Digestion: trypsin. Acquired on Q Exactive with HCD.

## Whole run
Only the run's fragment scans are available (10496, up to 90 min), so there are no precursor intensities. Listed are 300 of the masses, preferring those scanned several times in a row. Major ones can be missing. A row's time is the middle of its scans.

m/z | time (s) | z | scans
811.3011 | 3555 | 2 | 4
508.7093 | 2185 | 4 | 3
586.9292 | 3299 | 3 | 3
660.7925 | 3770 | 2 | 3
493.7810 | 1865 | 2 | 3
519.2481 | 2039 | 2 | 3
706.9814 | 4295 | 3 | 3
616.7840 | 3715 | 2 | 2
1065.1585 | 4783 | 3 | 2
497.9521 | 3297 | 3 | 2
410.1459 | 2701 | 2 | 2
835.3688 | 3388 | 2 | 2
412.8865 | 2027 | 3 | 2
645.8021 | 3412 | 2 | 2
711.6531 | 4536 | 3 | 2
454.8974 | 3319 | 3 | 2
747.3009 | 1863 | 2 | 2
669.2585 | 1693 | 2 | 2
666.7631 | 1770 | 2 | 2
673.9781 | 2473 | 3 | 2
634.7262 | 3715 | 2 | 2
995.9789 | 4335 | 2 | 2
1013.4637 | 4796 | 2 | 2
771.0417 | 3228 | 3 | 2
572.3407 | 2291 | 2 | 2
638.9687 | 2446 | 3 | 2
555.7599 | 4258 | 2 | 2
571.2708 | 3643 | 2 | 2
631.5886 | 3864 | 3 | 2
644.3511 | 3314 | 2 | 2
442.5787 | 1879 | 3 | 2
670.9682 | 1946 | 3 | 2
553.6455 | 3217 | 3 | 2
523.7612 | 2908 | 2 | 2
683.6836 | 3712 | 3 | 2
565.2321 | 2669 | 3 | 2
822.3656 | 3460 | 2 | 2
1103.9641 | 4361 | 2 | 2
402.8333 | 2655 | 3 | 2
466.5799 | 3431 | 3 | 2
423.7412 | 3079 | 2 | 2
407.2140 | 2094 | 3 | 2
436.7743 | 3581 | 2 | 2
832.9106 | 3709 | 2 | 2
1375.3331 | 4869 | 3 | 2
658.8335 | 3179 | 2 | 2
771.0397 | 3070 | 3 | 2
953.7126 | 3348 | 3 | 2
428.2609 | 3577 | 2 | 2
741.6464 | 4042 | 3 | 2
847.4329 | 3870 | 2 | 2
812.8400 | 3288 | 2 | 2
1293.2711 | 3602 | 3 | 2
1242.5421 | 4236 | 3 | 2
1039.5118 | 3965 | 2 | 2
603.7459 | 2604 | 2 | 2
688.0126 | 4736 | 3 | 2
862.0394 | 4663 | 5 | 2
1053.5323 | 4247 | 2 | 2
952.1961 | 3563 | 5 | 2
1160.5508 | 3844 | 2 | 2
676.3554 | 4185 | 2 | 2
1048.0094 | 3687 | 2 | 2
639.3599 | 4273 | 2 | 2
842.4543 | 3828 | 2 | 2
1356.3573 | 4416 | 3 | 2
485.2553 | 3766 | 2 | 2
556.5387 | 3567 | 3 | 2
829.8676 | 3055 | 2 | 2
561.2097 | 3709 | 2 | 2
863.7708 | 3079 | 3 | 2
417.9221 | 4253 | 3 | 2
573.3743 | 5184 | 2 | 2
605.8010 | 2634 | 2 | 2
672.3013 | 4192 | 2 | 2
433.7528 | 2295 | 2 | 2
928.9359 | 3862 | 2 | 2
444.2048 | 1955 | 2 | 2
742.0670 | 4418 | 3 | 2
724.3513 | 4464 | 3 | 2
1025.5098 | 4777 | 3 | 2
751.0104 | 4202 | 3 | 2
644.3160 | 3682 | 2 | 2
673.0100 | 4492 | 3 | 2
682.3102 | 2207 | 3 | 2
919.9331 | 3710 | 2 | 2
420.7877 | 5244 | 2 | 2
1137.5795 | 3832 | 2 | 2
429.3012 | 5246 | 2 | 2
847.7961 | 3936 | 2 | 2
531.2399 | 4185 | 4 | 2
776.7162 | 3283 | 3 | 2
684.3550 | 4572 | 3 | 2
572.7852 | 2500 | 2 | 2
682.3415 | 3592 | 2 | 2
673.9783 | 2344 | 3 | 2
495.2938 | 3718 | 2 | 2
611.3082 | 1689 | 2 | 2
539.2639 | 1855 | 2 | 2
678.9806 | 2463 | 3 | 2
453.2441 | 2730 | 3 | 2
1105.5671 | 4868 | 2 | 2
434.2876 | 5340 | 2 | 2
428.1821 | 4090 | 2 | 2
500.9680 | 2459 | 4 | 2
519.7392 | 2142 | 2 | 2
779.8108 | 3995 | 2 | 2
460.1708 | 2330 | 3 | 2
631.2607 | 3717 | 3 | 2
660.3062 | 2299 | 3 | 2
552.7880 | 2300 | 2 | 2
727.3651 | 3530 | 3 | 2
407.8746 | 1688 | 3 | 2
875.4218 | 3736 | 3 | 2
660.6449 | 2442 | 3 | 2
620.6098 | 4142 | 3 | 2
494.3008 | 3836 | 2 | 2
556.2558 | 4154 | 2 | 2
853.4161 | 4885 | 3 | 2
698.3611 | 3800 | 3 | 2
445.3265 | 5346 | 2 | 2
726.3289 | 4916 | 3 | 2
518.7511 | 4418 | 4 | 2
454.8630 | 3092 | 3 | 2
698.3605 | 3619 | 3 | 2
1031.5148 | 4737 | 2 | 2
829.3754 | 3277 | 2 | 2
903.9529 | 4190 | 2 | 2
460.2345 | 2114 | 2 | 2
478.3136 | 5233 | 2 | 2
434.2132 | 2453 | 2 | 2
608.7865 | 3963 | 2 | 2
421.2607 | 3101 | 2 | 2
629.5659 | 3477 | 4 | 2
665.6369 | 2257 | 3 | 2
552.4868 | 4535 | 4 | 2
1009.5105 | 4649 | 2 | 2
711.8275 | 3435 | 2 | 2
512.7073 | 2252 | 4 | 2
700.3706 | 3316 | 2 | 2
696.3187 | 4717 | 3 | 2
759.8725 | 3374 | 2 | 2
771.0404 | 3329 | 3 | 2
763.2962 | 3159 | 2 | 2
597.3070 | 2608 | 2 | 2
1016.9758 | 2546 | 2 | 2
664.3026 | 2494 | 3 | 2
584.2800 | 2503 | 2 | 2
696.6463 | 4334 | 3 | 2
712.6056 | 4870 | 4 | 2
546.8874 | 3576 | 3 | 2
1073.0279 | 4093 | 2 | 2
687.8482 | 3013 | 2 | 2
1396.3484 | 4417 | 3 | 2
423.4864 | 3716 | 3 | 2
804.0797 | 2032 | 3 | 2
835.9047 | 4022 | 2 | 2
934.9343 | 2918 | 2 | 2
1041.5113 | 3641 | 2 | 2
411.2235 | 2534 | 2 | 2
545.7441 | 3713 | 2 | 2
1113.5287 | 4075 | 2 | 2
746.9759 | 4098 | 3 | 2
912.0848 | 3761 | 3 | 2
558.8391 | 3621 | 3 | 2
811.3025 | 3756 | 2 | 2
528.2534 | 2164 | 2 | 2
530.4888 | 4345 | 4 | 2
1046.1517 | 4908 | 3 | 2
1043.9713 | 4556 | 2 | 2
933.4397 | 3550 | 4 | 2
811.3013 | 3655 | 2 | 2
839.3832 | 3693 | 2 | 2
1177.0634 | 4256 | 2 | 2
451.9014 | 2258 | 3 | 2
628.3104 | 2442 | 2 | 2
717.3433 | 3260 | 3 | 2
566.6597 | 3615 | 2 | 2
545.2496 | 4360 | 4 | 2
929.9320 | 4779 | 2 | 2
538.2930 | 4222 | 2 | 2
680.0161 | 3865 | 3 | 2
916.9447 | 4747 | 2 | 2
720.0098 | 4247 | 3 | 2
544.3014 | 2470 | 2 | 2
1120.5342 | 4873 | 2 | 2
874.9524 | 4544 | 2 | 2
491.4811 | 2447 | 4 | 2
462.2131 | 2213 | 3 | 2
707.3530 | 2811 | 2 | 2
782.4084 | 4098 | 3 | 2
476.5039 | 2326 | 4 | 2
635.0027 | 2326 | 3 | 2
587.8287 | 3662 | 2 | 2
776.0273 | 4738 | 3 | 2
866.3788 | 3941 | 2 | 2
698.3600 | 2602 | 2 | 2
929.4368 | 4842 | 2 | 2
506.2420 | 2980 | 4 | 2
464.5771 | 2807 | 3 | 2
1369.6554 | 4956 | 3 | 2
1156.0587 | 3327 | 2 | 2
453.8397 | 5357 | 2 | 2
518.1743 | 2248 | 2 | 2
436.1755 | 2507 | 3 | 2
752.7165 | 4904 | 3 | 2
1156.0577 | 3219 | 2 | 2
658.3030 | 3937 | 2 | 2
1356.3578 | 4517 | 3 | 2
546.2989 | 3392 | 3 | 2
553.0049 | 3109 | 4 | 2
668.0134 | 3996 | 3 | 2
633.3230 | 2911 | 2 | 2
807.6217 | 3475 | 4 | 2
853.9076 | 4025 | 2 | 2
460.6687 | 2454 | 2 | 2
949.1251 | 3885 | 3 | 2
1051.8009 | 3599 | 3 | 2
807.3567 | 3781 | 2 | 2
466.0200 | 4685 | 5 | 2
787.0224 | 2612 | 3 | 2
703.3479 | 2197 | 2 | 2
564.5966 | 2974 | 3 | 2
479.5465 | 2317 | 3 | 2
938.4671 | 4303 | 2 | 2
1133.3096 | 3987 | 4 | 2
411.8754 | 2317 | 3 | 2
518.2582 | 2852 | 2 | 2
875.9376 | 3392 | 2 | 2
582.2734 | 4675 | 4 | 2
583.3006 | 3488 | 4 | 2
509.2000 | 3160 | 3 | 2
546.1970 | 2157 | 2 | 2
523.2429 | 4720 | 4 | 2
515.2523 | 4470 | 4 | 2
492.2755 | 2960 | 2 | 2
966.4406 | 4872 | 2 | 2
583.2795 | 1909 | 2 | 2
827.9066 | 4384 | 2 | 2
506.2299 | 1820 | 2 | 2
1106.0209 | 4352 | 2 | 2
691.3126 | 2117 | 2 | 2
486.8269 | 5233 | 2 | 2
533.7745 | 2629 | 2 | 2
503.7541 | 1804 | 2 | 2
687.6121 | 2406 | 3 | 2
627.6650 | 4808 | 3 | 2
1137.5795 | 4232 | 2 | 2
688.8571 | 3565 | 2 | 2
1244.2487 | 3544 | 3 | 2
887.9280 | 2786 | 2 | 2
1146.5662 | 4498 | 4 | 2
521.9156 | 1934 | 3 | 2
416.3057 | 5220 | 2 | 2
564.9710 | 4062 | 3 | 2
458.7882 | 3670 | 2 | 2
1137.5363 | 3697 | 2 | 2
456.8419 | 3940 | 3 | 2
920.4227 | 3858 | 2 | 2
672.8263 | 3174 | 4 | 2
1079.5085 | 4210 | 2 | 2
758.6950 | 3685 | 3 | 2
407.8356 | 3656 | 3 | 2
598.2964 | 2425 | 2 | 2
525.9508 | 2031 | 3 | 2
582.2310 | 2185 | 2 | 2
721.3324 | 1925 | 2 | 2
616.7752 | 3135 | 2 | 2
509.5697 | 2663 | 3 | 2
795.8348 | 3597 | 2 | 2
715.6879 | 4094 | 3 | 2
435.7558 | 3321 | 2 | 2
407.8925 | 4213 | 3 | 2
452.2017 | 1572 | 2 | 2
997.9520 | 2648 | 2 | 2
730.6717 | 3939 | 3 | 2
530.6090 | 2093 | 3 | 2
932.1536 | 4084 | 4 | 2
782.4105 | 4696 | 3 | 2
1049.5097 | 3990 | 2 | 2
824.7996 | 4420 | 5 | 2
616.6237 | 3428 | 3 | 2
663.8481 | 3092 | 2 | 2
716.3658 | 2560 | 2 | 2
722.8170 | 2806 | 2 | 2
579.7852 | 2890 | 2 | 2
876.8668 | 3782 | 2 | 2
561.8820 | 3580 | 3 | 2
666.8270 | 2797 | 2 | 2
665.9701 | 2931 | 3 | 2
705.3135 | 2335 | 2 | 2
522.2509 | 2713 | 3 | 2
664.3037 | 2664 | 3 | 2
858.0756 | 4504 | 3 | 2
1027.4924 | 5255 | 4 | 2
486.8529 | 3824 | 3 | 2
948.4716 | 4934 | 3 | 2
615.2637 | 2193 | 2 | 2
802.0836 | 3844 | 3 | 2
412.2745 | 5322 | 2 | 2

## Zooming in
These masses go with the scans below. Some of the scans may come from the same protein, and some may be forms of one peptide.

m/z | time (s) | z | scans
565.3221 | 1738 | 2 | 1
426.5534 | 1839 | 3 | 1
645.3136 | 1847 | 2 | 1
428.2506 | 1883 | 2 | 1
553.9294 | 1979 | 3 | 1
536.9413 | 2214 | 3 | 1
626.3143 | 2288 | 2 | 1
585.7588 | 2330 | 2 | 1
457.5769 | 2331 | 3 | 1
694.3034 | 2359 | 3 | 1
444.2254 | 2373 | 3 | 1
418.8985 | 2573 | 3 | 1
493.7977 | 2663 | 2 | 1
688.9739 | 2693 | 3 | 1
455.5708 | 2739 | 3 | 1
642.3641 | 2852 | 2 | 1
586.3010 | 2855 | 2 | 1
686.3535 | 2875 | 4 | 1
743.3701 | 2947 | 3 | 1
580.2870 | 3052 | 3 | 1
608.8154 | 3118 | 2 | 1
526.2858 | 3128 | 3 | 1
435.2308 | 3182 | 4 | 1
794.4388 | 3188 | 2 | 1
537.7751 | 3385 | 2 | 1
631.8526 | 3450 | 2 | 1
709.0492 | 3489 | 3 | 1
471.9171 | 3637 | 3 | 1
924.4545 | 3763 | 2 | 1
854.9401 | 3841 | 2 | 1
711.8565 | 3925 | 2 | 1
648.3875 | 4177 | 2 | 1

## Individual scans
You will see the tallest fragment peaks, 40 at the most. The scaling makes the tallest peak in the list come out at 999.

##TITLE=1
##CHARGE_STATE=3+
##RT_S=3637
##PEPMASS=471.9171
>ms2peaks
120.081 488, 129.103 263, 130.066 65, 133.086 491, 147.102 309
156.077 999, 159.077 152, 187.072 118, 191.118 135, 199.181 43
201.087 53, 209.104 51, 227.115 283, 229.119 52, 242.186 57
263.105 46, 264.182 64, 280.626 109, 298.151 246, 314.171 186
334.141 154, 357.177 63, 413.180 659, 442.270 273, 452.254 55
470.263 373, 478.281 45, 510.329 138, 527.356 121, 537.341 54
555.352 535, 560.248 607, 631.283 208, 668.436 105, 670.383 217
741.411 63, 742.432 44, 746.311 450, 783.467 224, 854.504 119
Assignment: IKAEIIDAFDAAH (confidence 99%)
Annotated peaks: 156.077 = y1, 227.115 = y2, 298.151 = y3, 413.180 = y4, 560.248 = y5, 280.626 = y5²⁺, 631.283 = y6, 746.311 = y7, 242.186 = b2, 442.270 = b4, 555.352 = b5, 668.436 = b6, 783.467 = b7, 854.504 = b8, 209.104 = y2-H2O, 537.341 = b5-H2O, 527.356 = a5, 159.077 = DA-CO internal, 187.072 = DA internal, 201.087 = AE internal, 229.119 = ID internal, 263.105 = FD internal, 314.171 = AEI internal, 334.141 = DAF internal, 120.081 = imm(F)

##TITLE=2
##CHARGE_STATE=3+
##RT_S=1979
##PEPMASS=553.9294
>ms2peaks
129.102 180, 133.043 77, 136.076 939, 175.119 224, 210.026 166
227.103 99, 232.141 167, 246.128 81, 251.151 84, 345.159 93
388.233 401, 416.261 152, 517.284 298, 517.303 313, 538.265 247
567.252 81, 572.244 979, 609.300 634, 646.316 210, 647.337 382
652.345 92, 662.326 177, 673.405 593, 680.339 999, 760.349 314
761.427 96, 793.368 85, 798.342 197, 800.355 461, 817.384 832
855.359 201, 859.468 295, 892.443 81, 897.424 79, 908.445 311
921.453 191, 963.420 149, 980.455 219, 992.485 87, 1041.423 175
Assignment: HIDTAAAYGNEEGVGR (confidence 99%)
Annotated peaks: 175.119 = y1, 232.141 = y2, 388.233 = y4, 646.316 = y6, 817.384 = y8, 980.455 = y9, 251.151 = b2, 538.265 = b5, 609.300 = b6, 680.339 = b7, 800.355 = y8-NH3, 963.420 = y9-NH3, 662.326 = b7-H2O, 652.345 = a7, 136.076 = imm(Y)

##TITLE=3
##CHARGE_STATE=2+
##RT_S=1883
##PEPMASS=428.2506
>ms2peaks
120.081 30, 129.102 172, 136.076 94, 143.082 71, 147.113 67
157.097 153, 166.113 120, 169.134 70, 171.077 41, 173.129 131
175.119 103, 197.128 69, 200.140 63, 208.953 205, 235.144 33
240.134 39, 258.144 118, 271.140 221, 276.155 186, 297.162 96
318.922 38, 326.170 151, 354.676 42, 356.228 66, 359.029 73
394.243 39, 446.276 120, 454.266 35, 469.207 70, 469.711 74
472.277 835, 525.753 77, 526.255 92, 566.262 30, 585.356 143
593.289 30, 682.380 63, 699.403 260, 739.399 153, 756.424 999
Assignment: VGNLPVEK (confidence 99%)
Annotated peaks: 147.113 = y1, 276.155 = y2, 472.277 = y4, 585.356 = y5, 699.403 = y6, 756.424 = y7, 157.097 = b2, 271.140 = b3, 258.144 = y2-H2O, 454.266 = y4-H2O, 682.380 = y6-NH3, 739.399 = y7-NH3, 129.102 = a2, 169.134 = PV-CO internal, 197.128 = PV internal, 326.170 = PVE internal

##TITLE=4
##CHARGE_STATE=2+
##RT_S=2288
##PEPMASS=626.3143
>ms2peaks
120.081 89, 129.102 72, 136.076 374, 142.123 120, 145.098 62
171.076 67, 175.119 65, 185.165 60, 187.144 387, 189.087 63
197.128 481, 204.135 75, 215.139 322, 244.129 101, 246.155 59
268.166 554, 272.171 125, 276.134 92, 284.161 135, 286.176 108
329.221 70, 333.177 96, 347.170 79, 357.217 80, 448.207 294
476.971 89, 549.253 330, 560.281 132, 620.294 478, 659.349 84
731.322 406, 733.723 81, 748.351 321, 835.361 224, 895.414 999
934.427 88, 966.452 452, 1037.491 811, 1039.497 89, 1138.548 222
Assignment: LTAAFQATDEGK (confidence 99%)
Annotated peaks: 204.135 = y2, 333.177 = y3, 448.207 = y4, 549.253 = y5, 620.294 = y6, 748.351 = y7, 895.414 = y8, 966.452 = y9, 1037.491 = y10, 1138.548 = y11, 215.139 = b2, 286.176 = b3, 357.217 = b4, 129.102 = y1-H2O, 731.322 = y7-NH3, 197.128 = b2-H2O, 268.166 = b3-H2O, 187.144 = a2, 329.221 = a4, 244.129 = TAA internal, 276.134 = FQ internal, 347.170 = AFQ internal, 120.081 = imm(F)

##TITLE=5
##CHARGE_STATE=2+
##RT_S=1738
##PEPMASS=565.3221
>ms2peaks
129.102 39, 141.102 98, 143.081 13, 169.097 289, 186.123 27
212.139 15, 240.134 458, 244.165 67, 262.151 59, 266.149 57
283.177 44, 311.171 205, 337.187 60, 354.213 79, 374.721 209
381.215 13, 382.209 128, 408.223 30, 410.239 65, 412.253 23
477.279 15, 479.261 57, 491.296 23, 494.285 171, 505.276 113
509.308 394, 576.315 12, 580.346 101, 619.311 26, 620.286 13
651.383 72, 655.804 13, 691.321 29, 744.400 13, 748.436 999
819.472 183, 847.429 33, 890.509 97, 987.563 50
Assignment: AAPAAPAAPPAPK (confidence 99%)
Annotated peaks: 244.165 = y2, 412.253 = y4, 509.308 = y5, 580.346 = y6, 651.383 = y7, 748.436 = y8, 374.721 = y8²⁺, 819.472 = y9, 410.239 = y9²⁺, 890.509 = y10, 987.563 = y11, 494.285 = y11²⁺, 143.081 = b2, 240.134 = b3, 311.171 = b4, 382.209 = b5, 479.261 = b6, 129.102 = y1-H2O, 212.139 = a3, 283.177 = a4, 354.213 = a5, 141.102 = AP-CO internal, 169.097 = AP internal, 266.149 = APP internal, 337.187 = PAAP internal, 408.223 = PAAPA internal, 505.276 = PAAPPA internal

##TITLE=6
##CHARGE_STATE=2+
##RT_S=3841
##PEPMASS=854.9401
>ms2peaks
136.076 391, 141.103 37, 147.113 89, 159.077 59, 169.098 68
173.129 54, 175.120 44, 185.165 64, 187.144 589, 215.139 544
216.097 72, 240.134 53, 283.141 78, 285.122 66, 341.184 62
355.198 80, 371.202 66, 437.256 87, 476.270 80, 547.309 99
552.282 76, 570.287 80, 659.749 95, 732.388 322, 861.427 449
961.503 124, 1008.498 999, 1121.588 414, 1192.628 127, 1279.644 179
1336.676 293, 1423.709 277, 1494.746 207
Assignment: TLASGSALFENAAETVK (confidence 99%)
Annotated peaks: 147.113 = y1, 476.270 = y4, 547.309 = y5, 732.388 = y7, 861.427 = y8, 1008.498 = y9, 1121.588 = y10, 1192.628 = y11, 1279.644 = y12, 1336.676 = y13, 1423.709 = y14, 1494.746 = y15, 215.139 = b2, 552.282 = y10-H2O²⁺, 355.198 = b4-H2O, 570.287 = b7-H2O, 187.144 = a2, 159.077 = AS internal, 216.097 = ASG internal

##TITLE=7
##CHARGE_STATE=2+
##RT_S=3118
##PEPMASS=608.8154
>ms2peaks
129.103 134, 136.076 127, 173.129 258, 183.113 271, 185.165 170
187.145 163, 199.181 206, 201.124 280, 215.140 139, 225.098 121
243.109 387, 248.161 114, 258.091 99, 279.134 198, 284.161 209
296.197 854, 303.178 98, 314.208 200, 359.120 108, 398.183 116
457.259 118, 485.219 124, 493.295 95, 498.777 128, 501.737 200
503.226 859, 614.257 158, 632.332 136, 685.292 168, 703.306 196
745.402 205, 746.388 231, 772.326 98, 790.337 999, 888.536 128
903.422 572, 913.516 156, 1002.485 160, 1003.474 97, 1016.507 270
Assignment: VTLLSAEPYHS (confidence 99%)
Annotated peaks: 243.109 = y2, 503.226 = y4, 703.306 = y6, 790.337 = y7, 903.422 = y8, 1016.507 = y9, 201.124 = b2, 314.208 = b3, 225.098 = y2-H2O, 485.219 = y4-H2O, 614.257 = y5-H2O, 685.292 = y6-H2O, 772.326 = y7-H2O, 183.113 = b2-H2O, 296.197 = b3-H2O, 173.129 = a2, 187.145 = TL-CO internal, 215.140 = TL internal, 398.183 = PYH internal, 136.076 = imm(Y)

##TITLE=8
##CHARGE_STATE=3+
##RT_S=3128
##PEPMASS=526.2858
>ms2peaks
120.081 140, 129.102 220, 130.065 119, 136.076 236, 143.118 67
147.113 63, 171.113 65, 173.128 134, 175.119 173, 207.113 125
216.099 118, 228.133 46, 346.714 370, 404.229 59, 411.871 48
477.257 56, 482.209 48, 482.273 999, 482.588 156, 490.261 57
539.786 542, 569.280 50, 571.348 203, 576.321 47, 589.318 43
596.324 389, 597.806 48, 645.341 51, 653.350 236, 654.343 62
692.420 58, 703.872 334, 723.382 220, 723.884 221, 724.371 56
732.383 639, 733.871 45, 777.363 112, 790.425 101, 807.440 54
Assignment: LGTNLDGVDVVYRR (confidence 99%)
Annotated peaks: 175.119 = y1, 692.420 = y5, 346.714 = y5²⁺, 404.229 = y6²⁺, 482.273 = y8²⁺, 539.786 = y9²⁺, 596.324 = y10²⁺, 653.350 = y11²⁺, 703.872 = y12²⁺, 732.383 = y13²⁺, 171.113 = b2, 477.257 = y3-NH3, 576.321 = y4-NH3, 790.425 = y6-NH3, 723.382 = y13-H2O²⁺, 143.118 = a2, 216.099 = TN internal, 228.133 = NL internal, 136.076 = imm(Y), 723.884 = y13-H2O²⁺+i

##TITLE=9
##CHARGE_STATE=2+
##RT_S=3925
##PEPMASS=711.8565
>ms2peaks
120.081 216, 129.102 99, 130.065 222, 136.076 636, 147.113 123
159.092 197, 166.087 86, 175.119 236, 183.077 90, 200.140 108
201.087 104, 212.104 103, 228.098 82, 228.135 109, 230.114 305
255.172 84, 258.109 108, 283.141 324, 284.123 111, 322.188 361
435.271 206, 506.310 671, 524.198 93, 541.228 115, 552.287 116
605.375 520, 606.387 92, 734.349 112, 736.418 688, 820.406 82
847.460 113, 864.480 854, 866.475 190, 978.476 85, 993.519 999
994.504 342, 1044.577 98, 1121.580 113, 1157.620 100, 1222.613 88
Assignment: EATQEQMVALFR (confidence 99%)
Annotated peaks: 175.119 = y1, 322.188 = y2, 435.271 = y3, 506.310 = y4, 605.375 = y5, 736.418 = y6, 864.480 = y7, 993.519 = y8, 1121.580 = y9, 1222.613 = y10, 201.087 = b2, 847.460 = y7-NH3, 552.287 = y9-H2O²⁺, 183.077 = b2-H2O, 284.123 = b3-H2O, 541.228 = b5-H2O, 212.104 = TQ-H2O internal, 230.114 = TQ internal, 258.109 = QE internal, 120.081 = imm(F)

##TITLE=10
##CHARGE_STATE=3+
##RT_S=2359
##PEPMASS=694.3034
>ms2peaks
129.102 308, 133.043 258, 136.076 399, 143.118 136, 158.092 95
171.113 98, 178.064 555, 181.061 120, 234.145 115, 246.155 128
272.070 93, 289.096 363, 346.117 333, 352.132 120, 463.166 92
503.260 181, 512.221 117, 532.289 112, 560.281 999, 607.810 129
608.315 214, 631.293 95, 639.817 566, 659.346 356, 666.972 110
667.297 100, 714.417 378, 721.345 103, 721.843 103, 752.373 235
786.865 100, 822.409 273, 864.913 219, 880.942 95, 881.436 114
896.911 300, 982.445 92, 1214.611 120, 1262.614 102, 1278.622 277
Assignment: C[+57.0215]QGYMYPAKDQQVMM[+15.9949]SK (confidence 55%); else C[+57.0215]QGYMYPAKDQQVM[+15.9949]MSK (confidence 45%)
Too few site-determining ions to place the modification firmly.
Annotated peaks for the first candidate: 234.145 = y2, 512.221 = y4, 982.445 = y8, 1278.622 = y11, 639.817 = y11²⁺, 721.345 = y12²⁺, 786.865 = y13²⁺, 896.911 = y15²⁺, 289.096 = b2, 346.117 = b3, 129.102 = y1-H2O, 631.293 = y11-NH3²⁺, 864.913 = y15-CH4SO²⁺, 272.070 = b2-NH3, 133.043 = a1, 352.132 = GYM internal, 136.076 = imm(Y), 721.843 = y12²⁺+i

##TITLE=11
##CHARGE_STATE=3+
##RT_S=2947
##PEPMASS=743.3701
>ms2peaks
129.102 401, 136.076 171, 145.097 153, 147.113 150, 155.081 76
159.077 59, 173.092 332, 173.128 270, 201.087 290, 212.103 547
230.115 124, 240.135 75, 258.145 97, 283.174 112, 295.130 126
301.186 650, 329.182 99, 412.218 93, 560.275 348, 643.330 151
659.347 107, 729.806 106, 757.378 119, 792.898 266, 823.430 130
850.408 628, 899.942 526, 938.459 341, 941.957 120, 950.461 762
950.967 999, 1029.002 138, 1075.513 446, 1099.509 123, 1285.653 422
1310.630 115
Assignment: ATGVTVDANNPIHDSYGANALK (confidence 99%)
Annotated peaks: 147.113 = y1, 823.430 = y8, 412.218 = y8²⁺, 938.459 = y9, 1075.513 = y10, 1285.653 = y12, 643.330 = y12²⁺, 757.378 = y14²⁺, 792.898 = y15²⁺, 850.408 = y16²⁺, 899.942 = y17²⁺, 950.461 = y18²⁺, 173.092 = b2, 230.115 = b3, 329.182 = b4, 129.102 = y1-H2O, 941.957 = y18-NH3²⁺, 155.081 = b2-H2O, 212.103 = b3-H2O, 145.097 = a2, 301.186 = a4, 159.077 = TG internal, 240.135 = TGV-H2O internal, 258.145 = TGV internal, 136.076 = imm(Y), 950.967 = y18²⁺+i

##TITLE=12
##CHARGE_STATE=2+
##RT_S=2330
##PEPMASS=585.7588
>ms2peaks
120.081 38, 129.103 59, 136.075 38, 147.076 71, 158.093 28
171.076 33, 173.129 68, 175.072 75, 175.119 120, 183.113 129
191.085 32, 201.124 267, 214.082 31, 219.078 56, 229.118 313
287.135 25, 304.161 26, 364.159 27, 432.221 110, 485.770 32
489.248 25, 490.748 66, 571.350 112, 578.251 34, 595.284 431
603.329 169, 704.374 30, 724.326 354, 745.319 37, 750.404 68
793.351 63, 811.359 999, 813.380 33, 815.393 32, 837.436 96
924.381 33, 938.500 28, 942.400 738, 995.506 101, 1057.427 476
Assignment: LDMSEYQER (confidence 99%)
Annotated peaks: 175.119 = y1, 304.161 = y2, 432.221 = y3, 595.284 = y4, 724.326 = y5, 811.359 = y6, 942.400 = y7, 1057.427 = y8, 229.118 = b2, 158.093 = y1-NH3, 287.135 = y2-NH3, 793.351 = y6-H2O, 924.381 = y7-H2O, 201.124 = a2, 191.085 = MS-CO internal, 219.078 = MS internal, 136.075 = imm(Y)

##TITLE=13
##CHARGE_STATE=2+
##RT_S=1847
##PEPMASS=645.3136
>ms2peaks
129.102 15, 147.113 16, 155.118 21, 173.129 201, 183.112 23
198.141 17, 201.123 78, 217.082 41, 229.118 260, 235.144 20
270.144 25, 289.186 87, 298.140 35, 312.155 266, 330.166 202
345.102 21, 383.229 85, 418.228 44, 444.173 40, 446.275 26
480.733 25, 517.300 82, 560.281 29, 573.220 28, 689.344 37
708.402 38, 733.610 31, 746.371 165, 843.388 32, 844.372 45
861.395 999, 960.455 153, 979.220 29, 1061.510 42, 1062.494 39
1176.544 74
Assignment: IDTVN[+0.9840]GGDVEAAK (confidence 99%)
Annotated peaks: 147.113 = y1, 289.186 = y3, 418.228 = y4, 517.300 = y5, 689.344 = y7, 746.371 = y8, 861.395 = y9, 960.455 = y10, 480.733 = y10²⁺, 1061.510 = y11, 1176.544 = y12, 229.118 = b2, 330.166 = b3, 129.102 = y1-H2O, 843.388 = y9-H2O, 844.372 = y9-NH3, 312.155 = b3-H2O, 201.123 = a2, 217.082 = DT internal, 345.102 = N[+0.9840]GGD internal

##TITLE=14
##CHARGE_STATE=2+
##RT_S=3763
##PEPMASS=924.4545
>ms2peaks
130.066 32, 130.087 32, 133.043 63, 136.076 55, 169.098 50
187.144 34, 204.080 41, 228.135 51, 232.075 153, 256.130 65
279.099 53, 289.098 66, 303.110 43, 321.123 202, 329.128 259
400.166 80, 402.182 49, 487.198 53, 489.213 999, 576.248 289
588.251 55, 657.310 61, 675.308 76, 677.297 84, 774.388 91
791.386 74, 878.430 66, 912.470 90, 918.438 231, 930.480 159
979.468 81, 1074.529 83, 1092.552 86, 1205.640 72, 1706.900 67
Assignment: TTAC[+57.0215]QIVGVAGLTSPAC[+57.0215]AA (confidence 90%)
Annotated peaks: 321.123 = y3, 489.213 = y5, 576.248 = y6, 677.297 = y7, 918.438 = y10, 1074.529 = y12, 675.308 = b6, 774.388 = b7, 930.480 = b9, 256.130 = b3-H2O, 657.310 = b6-H2O, 912.470 = b9-H2O, 169.098 = PA internal, 204.080 = AC[+57.0215]-CO internal, 228.135 = GVA internal, 232.075 = AC[+57.0215] internal, 289.098 = C[+57.0215]Q internal, 329.128 = PAC[+57.0215] internal, 400.166 = PAC[+57.0215]A internal, 402.182 = C[+57.0215]QI internal, 133.043 = imm(C(cam))

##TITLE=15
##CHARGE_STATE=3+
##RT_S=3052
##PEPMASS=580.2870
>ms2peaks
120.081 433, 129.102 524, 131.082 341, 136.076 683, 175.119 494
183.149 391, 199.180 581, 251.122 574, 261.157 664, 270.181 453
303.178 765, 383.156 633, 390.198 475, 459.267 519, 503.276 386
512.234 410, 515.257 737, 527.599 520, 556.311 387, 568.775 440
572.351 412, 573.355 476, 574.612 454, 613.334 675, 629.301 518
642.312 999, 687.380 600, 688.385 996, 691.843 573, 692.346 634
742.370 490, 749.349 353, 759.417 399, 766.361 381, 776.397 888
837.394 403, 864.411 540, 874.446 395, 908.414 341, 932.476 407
Assignment: SAPTVFLDAAHNPDGAR (confidence 99%)
Annotated peaks: 175.119 = y1, 303.178 = y3, 515.257 = y5, 629.301 = y6, 766.361 = y7, 837.394 = y8, 512.234 = y10²⁺, 568.775 = y11²⁺, 642.312 = y12²⁺, 691.843 = y13²⁺, 742.370 = y14²⁺, 527.599 = y15³⁺, 131.082 = a2, 574.612 = p-NH3³⁺, 120.081 = imm(F), 692.346 = y13²⁺+i

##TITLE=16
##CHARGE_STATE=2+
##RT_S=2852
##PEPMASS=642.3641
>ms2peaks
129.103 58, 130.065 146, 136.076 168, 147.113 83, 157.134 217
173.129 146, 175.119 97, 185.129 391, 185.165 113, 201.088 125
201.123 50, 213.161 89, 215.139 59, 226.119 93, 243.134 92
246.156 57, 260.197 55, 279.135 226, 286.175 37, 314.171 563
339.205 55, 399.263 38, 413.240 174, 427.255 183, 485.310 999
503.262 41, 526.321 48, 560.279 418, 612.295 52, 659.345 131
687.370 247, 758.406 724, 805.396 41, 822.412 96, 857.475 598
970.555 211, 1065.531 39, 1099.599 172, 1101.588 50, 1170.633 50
Assignment: IAELVASDPQIK (confidence 99%)
Annotated peaks: 147.113 = y1, 260.197 = y2, 485.310 = y4, 687.370 = y6, 758.406 = y7, 857.475 = y8, 970.555 = y9, 1099.599 = y10, 1170.633 = y11, 185.129 = b2, 314.171 = b3, 427.255 = b4, 526.321 = b5, 129.103 = y1-H2O, 157.134 = a2, 286.175 = a3, 399.263 = a4, 185.165 = LV-CO internal, 201.088 = AE internal, 213.161 = LV internal, 215.139 = EL-CO internal, 226.119 = PQ internal, 243.134 = EL internal, 339.205 = PQI internal, 413.240 = AELV internal

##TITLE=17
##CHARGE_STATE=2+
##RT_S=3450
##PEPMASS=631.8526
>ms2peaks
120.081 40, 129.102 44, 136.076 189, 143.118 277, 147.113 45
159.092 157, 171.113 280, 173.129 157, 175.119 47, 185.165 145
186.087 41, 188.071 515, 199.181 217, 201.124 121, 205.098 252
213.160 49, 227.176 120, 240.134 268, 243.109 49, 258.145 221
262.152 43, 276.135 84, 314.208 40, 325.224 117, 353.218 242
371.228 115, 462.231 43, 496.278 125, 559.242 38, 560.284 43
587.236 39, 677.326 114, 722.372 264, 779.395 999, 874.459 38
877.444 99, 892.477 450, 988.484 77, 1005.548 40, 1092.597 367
Assignment: AVSLIGPESYVK (confidence 99%)
Annotated peaks: 147.113 = y1, 496.278 = y4, 722.372 = y6, 779.395 = y7, 892.477 = y8, 1092.597 = y10, 171.113 = b2, 258.145 = b3, 371.228 = b4, 129.102 = y1-H2O, 874.459 = y8-H2O, 240.134 = b3-H2O, 353.218 = b4-H2O, 143.118 = a2, 173.129 = SL-CO internal, 199.181 = LI-CO internal, 201.124 = SL internal, 227.176 = LI internal, 314.208 = SLI internal, 136.076 = imm(Y)

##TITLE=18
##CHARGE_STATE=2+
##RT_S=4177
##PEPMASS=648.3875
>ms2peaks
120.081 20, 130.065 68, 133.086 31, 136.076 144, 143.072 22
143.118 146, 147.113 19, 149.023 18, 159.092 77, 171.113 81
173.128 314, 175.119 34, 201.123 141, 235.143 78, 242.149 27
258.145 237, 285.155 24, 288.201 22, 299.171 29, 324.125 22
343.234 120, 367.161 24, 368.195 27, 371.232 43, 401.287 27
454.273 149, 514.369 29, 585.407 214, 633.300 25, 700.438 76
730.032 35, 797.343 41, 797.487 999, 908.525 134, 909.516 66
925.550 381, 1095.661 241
Assignment: SIGIQPDALILR (confidence 99%)
Annotated peaks: 175.119 = y1, 288.201 = y2, 401.287 = y3, 514.369 = y4, 585.407 = y5, 700.438 = y6, 797.487 = y7, 925.550 = y8, 1095.661 = y10, 201.123 = b2, 258.145 = b3, 371.232 = b4, 908.525 = y8-NH3, 454.273 = y8-H2O²⁺, 173.128 = a2, 343.234 = a4, 143.118 = IG-CO internal, 171.113 = IG internal, 242.149 = IQ internal, 299.171 = GIQ internal

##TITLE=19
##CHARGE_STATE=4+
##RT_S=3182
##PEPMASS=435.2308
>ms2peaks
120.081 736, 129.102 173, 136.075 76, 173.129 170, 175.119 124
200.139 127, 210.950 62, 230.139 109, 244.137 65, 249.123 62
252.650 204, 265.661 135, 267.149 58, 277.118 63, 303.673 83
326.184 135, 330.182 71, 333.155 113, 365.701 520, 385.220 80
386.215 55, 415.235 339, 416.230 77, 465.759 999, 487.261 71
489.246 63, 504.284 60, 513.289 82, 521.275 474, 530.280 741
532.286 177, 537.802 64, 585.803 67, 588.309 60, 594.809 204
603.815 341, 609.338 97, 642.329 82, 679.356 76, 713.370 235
Assignment: AKNAFFETVAEAQRR (confidence 99%)
Annotated peaks: 175.119 = y1, 265.661 = y4²⁺, 330.182 = y5²⁺, 365.701 = y6²⁺, 244.137 = y6³⁺, 415.235 = y7²⁺, 465.759 = y8²⁺, 530.280 = y9²⁺, 603.815 = y10²⁺, 200.139 = b2, 385.220 = b4, 532.286 = b5, 679.356 = b6, 513.289 = y4-NH3, 642.329 = y5-NH3, 713.370 = y6-NH3, 521.275 = y9-H2O²⁺, 594.809 = y10-H2O²⁺, 249.123 = FE-CO internal, 277.118 = FE internal, 333.155 = NAF internal, 120.081 = imm(F)

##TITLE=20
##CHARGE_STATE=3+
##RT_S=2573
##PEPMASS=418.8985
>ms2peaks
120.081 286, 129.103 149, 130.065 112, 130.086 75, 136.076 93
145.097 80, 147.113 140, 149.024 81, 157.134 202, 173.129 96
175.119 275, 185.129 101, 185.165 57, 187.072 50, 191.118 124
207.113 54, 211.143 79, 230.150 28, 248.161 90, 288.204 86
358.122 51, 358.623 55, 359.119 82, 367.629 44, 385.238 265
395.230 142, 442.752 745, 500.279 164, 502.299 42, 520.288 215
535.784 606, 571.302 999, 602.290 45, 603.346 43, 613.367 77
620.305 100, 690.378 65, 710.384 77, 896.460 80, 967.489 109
Assignment: LAADDRLPLDR (confidence 99%)
Annotated peaks: 175.119 = y1, 500.279 = y4, 613.367 = y5, 385.238 = y6²⁺, 442.752 = y7²⁺, 535.784 = y9²⁺, 571.302 = y10²⁺, 185.129 = b2, 157.134 = a2, 187.072 = AD internal, 211.143 = LP internal

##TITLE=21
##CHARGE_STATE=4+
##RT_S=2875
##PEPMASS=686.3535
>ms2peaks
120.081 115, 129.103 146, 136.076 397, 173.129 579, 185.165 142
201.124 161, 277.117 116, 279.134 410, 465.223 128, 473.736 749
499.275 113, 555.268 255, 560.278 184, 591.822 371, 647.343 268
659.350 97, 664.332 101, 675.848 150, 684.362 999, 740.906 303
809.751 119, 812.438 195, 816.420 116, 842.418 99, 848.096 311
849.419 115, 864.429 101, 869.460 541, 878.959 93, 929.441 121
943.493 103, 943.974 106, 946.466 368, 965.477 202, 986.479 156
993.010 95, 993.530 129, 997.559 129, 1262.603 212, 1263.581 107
Assignment: SLDEGQKVEFEIGQGQKGPQAQNVR (confidence 90%)
Annotated peaks: 812.438 = y7, 869.460 = y8, 997.559 = y9, 591.822 = y11²⁺, 684.362 = y13²⁺, 740.906 = y14²⁺, 878.959 = y16²⁺, 993.010 = y18²⁺, 809.751 = y22³⁺, 848.096 = y23³⁺, 201.124 = b2, 986.479 = b9, 1262.603 = b11, 647.343 = y12-NH3²⁺, 675.848 = y13-NH3²⁺, 173.129 = a2, 277.117 = EF internal, 120.081 = imm(F)

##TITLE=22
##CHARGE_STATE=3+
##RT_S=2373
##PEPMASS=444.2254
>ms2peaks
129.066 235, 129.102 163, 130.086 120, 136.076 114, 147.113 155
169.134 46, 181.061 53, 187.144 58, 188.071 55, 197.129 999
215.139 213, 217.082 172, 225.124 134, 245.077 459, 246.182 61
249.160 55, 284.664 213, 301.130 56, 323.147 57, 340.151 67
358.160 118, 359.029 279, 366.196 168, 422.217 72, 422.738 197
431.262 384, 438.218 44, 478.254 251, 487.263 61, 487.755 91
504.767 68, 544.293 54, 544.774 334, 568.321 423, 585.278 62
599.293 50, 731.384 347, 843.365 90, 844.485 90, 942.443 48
Assignment: EIDELYHGQVK (confidence 99%)
Annotated peaks: 147.113 = y1, 246.182 = y2, 431.262 = y4, 568.321 = y5, 284.664 = y5²⁺, 731.384 = y6, 366.196 = y6²⁺, 422.738 = y7²⁺, 487.263 = y8²⁺, 544.774 = y9²⁺, 358.160 = b3, 129.102 = y1-H2O, 130.086 = y1-NH3, 478.254 = y8-H2O²⁺, 225.124 = b2-H2O, 340.151 = b3-H2O, 215.139 = a2, 217.082 = DE-CO internal, 245.077 = DE internal, 301.130 = YH internal, 323.147 = HGQ internal, 422.217 = HGQV internal, 136.076 = imm(Y)

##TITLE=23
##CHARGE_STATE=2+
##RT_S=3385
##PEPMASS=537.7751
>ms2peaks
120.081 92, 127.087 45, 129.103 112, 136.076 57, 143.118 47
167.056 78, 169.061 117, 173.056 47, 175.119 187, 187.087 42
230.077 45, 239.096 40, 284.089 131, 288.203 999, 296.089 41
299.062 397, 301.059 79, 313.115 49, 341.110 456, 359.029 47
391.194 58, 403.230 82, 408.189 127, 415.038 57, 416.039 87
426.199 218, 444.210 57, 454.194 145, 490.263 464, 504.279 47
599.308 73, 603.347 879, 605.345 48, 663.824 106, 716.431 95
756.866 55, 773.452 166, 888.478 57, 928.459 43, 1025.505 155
Assignment: EGDGLLSDIR (confidence 99%)
Annotated peaks: 175.119 = y1, 288.203 = y2, 403.230 = y3, 490.263 = y4, 603.347 = y5, 716.431 = y6, 773.452 = y7, 888.478 = y8, 169.061 = b2-H2O, 284.089 = b3-H2O, 341.110 = b4-H2O, 454.194 = b5-H2O, 173.056 = GD internal, 230.077 = GDG internal

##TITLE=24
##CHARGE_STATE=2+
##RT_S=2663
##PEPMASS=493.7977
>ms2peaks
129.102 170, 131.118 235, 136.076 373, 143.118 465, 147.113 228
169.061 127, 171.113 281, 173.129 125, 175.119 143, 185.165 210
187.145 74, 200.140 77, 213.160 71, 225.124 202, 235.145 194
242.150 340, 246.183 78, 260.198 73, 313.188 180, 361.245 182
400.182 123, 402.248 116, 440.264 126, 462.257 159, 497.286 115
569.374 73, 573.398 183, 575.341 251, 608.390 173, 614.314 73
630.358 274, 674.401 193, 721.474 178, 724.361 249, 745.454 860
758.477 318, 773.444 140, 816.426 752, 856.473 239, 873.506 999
Assignment: LQAVLSEVK (confidence 99%)
Annotated peaks: 147.113 = y1, 246.183 = y2, 462.257 = y4, 575.341 = y5, 745.454 = y7, 873.506 = y8, 242.150 = b2, 313.188 = b3, 129.102 = y1-H2O, 856.473 = y8-NH3, 225.124 = b2-NH3
Probable second peptide in the scan: LVRPAAIYTGPAPR, charge 3, m/z 494.62; its peaks: 175.119 = y1, 213.160 = b2, 440.264 = y4, 497.286 = y5, 608.390 = b6, 721.474 = b7

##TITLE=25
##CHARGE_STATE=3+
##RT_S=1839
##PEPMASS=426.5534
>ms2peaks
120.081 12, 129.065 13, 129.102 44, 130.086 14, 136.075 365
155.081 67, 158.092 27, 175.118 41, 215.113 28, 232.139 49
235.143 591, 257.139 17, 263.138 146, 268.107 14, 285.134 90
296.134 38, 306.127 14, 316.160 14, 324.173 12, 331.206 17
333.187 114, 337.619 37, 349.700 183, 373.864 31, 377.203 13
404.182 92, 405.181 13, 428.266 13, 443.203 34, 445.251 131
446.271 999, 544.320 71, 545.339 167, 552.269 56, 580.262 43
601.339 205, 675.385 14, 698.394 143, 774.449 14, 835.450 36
Assignment: GTHFHPGVNVGR (confidence 99%)
Annotated peaks: 175.118 = y1, 232.139 = y2, 331.206 = y3, 445.251 = y4, 544.320 = y5, 601.339 = y6, 698.394 = y7, 349.700 = y7²⁺, 835.450 = y8, 373.864 = y10³⁺, 296.134 = b3, 443.203 = b4, 580.262 = b5, 552.269 = b11²⁺, 158.092 = y1-NH3, 215.113 = y2-NH3, 120.081 = imm(F)

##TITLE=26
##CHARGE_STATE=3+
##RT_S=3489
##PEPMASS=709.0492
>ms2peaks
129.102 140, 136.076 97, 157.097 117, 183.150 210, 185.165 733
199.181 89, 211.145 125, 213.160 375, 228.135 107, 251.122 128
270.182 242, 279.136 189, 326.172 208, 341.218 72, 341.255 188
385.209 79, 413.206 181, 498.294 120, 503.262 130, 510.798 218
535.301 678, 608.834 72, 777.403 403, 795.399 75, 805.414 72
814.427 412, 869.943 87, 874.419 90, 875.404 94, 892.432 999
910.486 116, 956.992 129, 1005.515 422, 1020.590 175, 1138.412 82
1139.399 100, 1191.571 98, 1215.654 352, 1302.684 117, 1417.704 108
Assignment: IVGVEPIDSPILN[+0.9840]GGQPGPHK (confidence 99%)
Annotated peaks: 535.301 = y5, 777.403 = y8, 892.432 = y9, 1005.515 = y10, 503.262 = y10²⁺, 1215.654 = y12, 1302.684 = y13, 1417.704 = y14, 814.427 = y16²⁺, 956.992 = y19²⁺, 213.160 = b2, 270.182 = b3, 498.294 = b5, 910.486 = b9, 129.102 = y1-H2O, 875.404 = y9-NH3, 869.943 = y17-H2O²⁺, 185.165 = a2, 157.097 = VG internal, 183.150 = PI-CO internal, 211.145 = PI internal, 326.172 = VEP internal, 385.209 = VGVE internal, 413.206 = PIDS internal

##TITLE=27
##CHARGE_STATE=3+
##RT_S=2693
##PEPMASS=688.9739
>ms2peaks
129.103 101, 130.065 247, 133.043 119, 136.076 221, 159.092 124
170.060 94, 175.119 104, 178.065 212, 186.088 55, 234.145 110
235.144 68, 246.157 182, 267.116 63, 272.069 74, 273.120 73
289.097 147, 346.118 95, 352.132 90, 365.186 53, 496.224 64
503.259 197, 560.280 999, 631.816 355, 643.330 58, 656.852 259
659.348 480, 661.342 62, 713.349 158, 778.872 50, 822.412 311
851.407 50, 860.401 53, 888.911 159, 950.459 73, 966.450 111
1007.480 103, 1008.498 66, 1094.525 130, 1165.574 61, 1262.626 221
Assignment: C[+57.0215]QGYMYPAKDQQVMMSK (confidence 99%)
Annotated peaks: 234.145 = y2, 365.186 = y3, 496.224 = y4, 851.407 = y7, 1094.525 = y9, 1165.574 = y10, 1262.626 = y11, 631.816 = y11²⁺, 713.349 = y12²⁺, 778.872 = y13²⁺, 860.401 = y14²⁺, 888.911 = y15²⁺, 289.097 = b2, 346.118 = b3, 129.103 = y1-H2O, 272.069 = b2-NH3, 133.043 = a1, 352.132 = GYM internal, 136.076 = imm(Y)

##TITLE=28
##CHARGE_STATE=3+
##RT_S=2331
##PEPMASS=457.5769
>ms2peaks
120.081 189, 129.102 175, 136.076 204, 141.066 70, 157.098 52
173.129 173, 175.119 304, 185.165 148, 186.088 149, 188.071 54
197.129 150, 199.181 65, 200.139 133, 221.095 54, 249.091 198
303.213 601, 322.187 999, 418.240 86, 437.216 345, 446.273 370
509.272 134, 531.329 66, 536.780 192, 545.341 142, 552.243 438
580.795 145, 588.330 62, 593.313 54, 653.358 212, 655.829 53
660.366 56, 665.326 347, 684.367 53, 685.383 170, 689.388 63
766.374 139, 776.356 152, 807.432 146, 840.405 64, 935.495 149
Assignment: ANLHQFEIDKR (confidence 99%)
Annotated peaks: 175.119 = y1, 303.213 = y2, 418.240 = y3, 531.329 = y4, 660.366 = y5, 807.432 = y6, 935.495 = y7, 536.780 = y8²⁺, 186.088 = b2, 840.405 = b7, 120.081 = imm(F)

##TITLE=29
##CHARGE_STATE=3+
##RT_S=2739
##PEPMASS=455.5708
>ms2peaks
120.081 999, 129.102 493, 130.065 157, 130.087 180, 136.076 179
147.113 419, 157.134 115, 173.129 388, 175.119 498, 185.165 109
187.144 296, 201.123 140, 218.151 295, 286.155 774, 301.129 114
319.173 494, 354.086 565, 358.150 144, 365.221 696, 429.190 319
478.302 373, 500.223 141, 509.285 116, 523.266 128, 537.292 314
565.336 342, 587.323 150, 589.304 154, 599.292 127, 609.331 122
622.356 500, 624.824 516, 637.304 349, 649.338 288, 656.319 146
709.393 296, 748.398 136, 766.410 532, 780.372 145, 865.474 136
Assignment: AGYHAVGSGSLFAK (confidence 99%)
Annotated peaks: 147.113 = y1, 218.151 = y2, 365.221 = y3, 478.302 = y4, 565.336 = y5, 622.356 = y6, 709.393 = y7, 766.410 = y8, 865.474 = y9, 537.292 = y11²⁺, 429.190 = b4, 500.223 = b5, 599.292 = b6, 656.319 = b7, 129.102 = y1-H2O, 130.087 = y1-NH3, 201.123 = y2-NH3, 748.398 = y8-H2O, 301.129 = YH internal, 358.150 = GYH internal, 120.081 = imm(F), 136.076 = imm(Y)

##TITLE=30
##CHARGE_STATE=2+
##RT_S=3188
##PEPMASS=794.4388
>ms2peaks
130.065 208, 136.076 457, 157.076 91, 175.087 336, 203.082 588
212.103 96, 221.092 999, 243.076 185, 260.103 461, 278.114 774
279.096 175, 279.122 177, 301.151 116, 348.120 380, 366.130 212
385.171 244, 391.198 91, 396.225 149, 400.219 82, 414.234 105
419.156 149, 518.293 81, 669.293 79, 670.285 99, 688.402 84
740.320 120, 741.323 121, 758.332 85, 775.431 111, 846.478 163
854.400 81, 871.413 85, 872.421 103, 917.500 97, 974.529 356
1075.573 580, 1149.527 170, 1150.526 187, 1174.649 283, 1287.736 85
Assignment: GTAALVTGAASGLGAATAK (confidence 99%)
Annotated peaks: 518.293 = y6, 688.402 = y8, 775.431 = y9, 846.478 = y10, 917.500 = y11, 974.529 = y12, 1075.573 = y13, 1174.649 = y14, 1287.736 = y15, 301.151 = b4, 414.234 = b5, 212.103 = b3-H2O, 396.225 = b5-H2O

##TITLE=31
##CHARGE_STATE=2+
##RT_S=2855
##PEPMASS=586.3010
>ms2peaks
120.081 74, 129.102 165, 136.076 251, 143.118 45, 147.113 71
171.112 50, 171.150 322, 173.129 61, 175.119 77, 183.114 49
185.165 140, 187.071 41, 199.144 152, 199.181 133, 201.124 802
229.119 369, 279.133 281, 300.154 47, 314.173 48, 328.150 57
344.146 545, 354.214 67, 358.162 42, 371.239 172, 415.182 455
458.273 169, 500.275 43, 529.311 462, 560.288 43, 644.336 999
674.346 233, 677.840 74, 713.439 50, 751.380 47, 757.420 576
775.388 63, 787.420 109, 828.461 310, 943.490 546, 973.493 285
Assignment: DLDAIDASPVR (confidence 99%)
Annotated peaks: 175.119 = y1, 371.239 = y3, 458.273 = y4, 529.311 = y5, 644.336 = y6, 757.420 = y7, 828.461 = y8, 943.490 = y9, 229.119 = b2, 344.146 = b3, 415.182 = b4, 354.214 = y3-NH3, 201.124 = a2, 187.071 = DA internal, 300.154 = LDA internal

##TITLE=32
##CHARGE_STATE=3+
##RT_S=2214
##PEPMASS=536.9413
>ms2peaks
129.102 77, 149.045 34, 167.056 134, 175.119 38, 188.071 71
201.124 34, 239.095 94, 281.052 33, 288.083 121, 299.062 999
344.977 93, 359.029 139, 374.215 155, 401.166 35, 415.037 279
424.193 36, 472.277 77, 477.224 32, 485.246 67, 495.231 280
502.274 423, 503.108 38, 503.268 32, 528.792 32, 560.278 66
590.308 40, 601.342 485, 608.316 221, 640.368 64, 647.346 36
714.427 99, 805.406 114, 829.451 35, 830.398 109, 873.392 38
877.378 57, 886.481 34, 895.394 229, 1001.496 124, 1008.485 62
Assignment: GHSAAAIN[+0.9840]GDIVQAQR (confidence 99%)
Annotated peaks: 175.119 = y1, 374.215 = y3, 502.274 = y4, 601.342 = y5, 714.427 = y6, 829.451 = y7, 886.481 = y8, 1001.496 = y9, 424.193 = b5, 495.231 = b6, 608.316 = b7, 895.394 = b10, 1008.485 = b11, 485.246 = y4-NH3, 477.224 = b6-H2O, 590.308 = b7-H2O, 877.378 = b10-H2O, 288.083 = N[+0.9840]GD internal, 401.166 = IN[+0.9840]GD internal

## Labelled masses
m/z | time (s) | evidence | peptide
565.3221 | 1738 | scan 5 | AAPAAPAAPPAPK
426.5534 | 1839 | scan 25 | GTHFHPGVNVGR
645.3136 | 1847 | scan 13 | IDTVN[+0.9840]GGDVEAAK
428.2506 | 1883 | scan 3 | VGNLPVEK
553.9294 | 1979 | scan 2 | HIDTAAAYGNEEGVGR
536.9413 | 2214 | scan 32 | GHSAAAIN[+0.9840]GDIVQAQR
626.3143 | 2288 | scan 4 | LTAAFQATDEGK
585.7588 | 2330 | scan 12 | LDMSEYQER
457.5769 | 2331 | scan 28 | ANLHQFEIDKR
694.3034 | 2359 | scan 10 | C[+57.0215]QGYMYPAKDQQVMM[+15.9949]SK (site uncertain)
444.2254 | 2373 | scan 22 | EIDELYHGQVK
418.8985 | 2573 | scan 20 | LAADDRLPLDR
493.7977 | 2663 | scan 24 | LQAVLSEVK
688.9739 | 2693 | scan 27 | C[+57.0215]QGYMYPAKDQQVMMSK
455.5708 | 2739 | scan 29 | AGYHAVGSGSLFAK
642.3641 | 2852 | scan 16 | IAELVASDPQIK
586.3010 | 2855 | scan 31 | DLDAIDASPVR
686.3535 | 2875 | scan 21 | SLDEGQKVEFEIGQGQKGPQAQNVR
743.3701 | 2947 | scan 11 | ATGVTVDANNPIHDSYGANALK
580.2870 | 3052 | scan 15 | SAPTVFLDAAHNPDGAR
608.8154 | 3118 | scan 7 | VTLLSAEPYHS
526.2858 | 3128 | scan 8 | LGTNLDGVDVVYRR
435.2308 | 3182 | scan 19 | AKNAFFETVAEAQRR
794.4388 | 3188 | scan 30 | GTAALVTGAASGLGAATAK
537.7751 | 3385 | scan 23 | EGDGLLSDIR
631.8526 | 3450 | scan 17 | AVSLIGPESYVK
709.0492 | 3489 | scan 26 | IVGVEPIDSPILN[+0.9840]GGQPGPHK
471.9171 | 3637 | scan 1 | IKAEIIDAFDAAH
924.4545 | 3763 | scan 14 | TTAC[+57.0215]QIVGVAGLTSPAC[+57.0215]AA
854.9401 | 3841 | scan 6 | TLASGSALFENAAETVK
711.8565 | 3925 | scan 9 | EATQEQMVALFR
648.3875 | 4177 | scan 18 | SIGIQPDALILR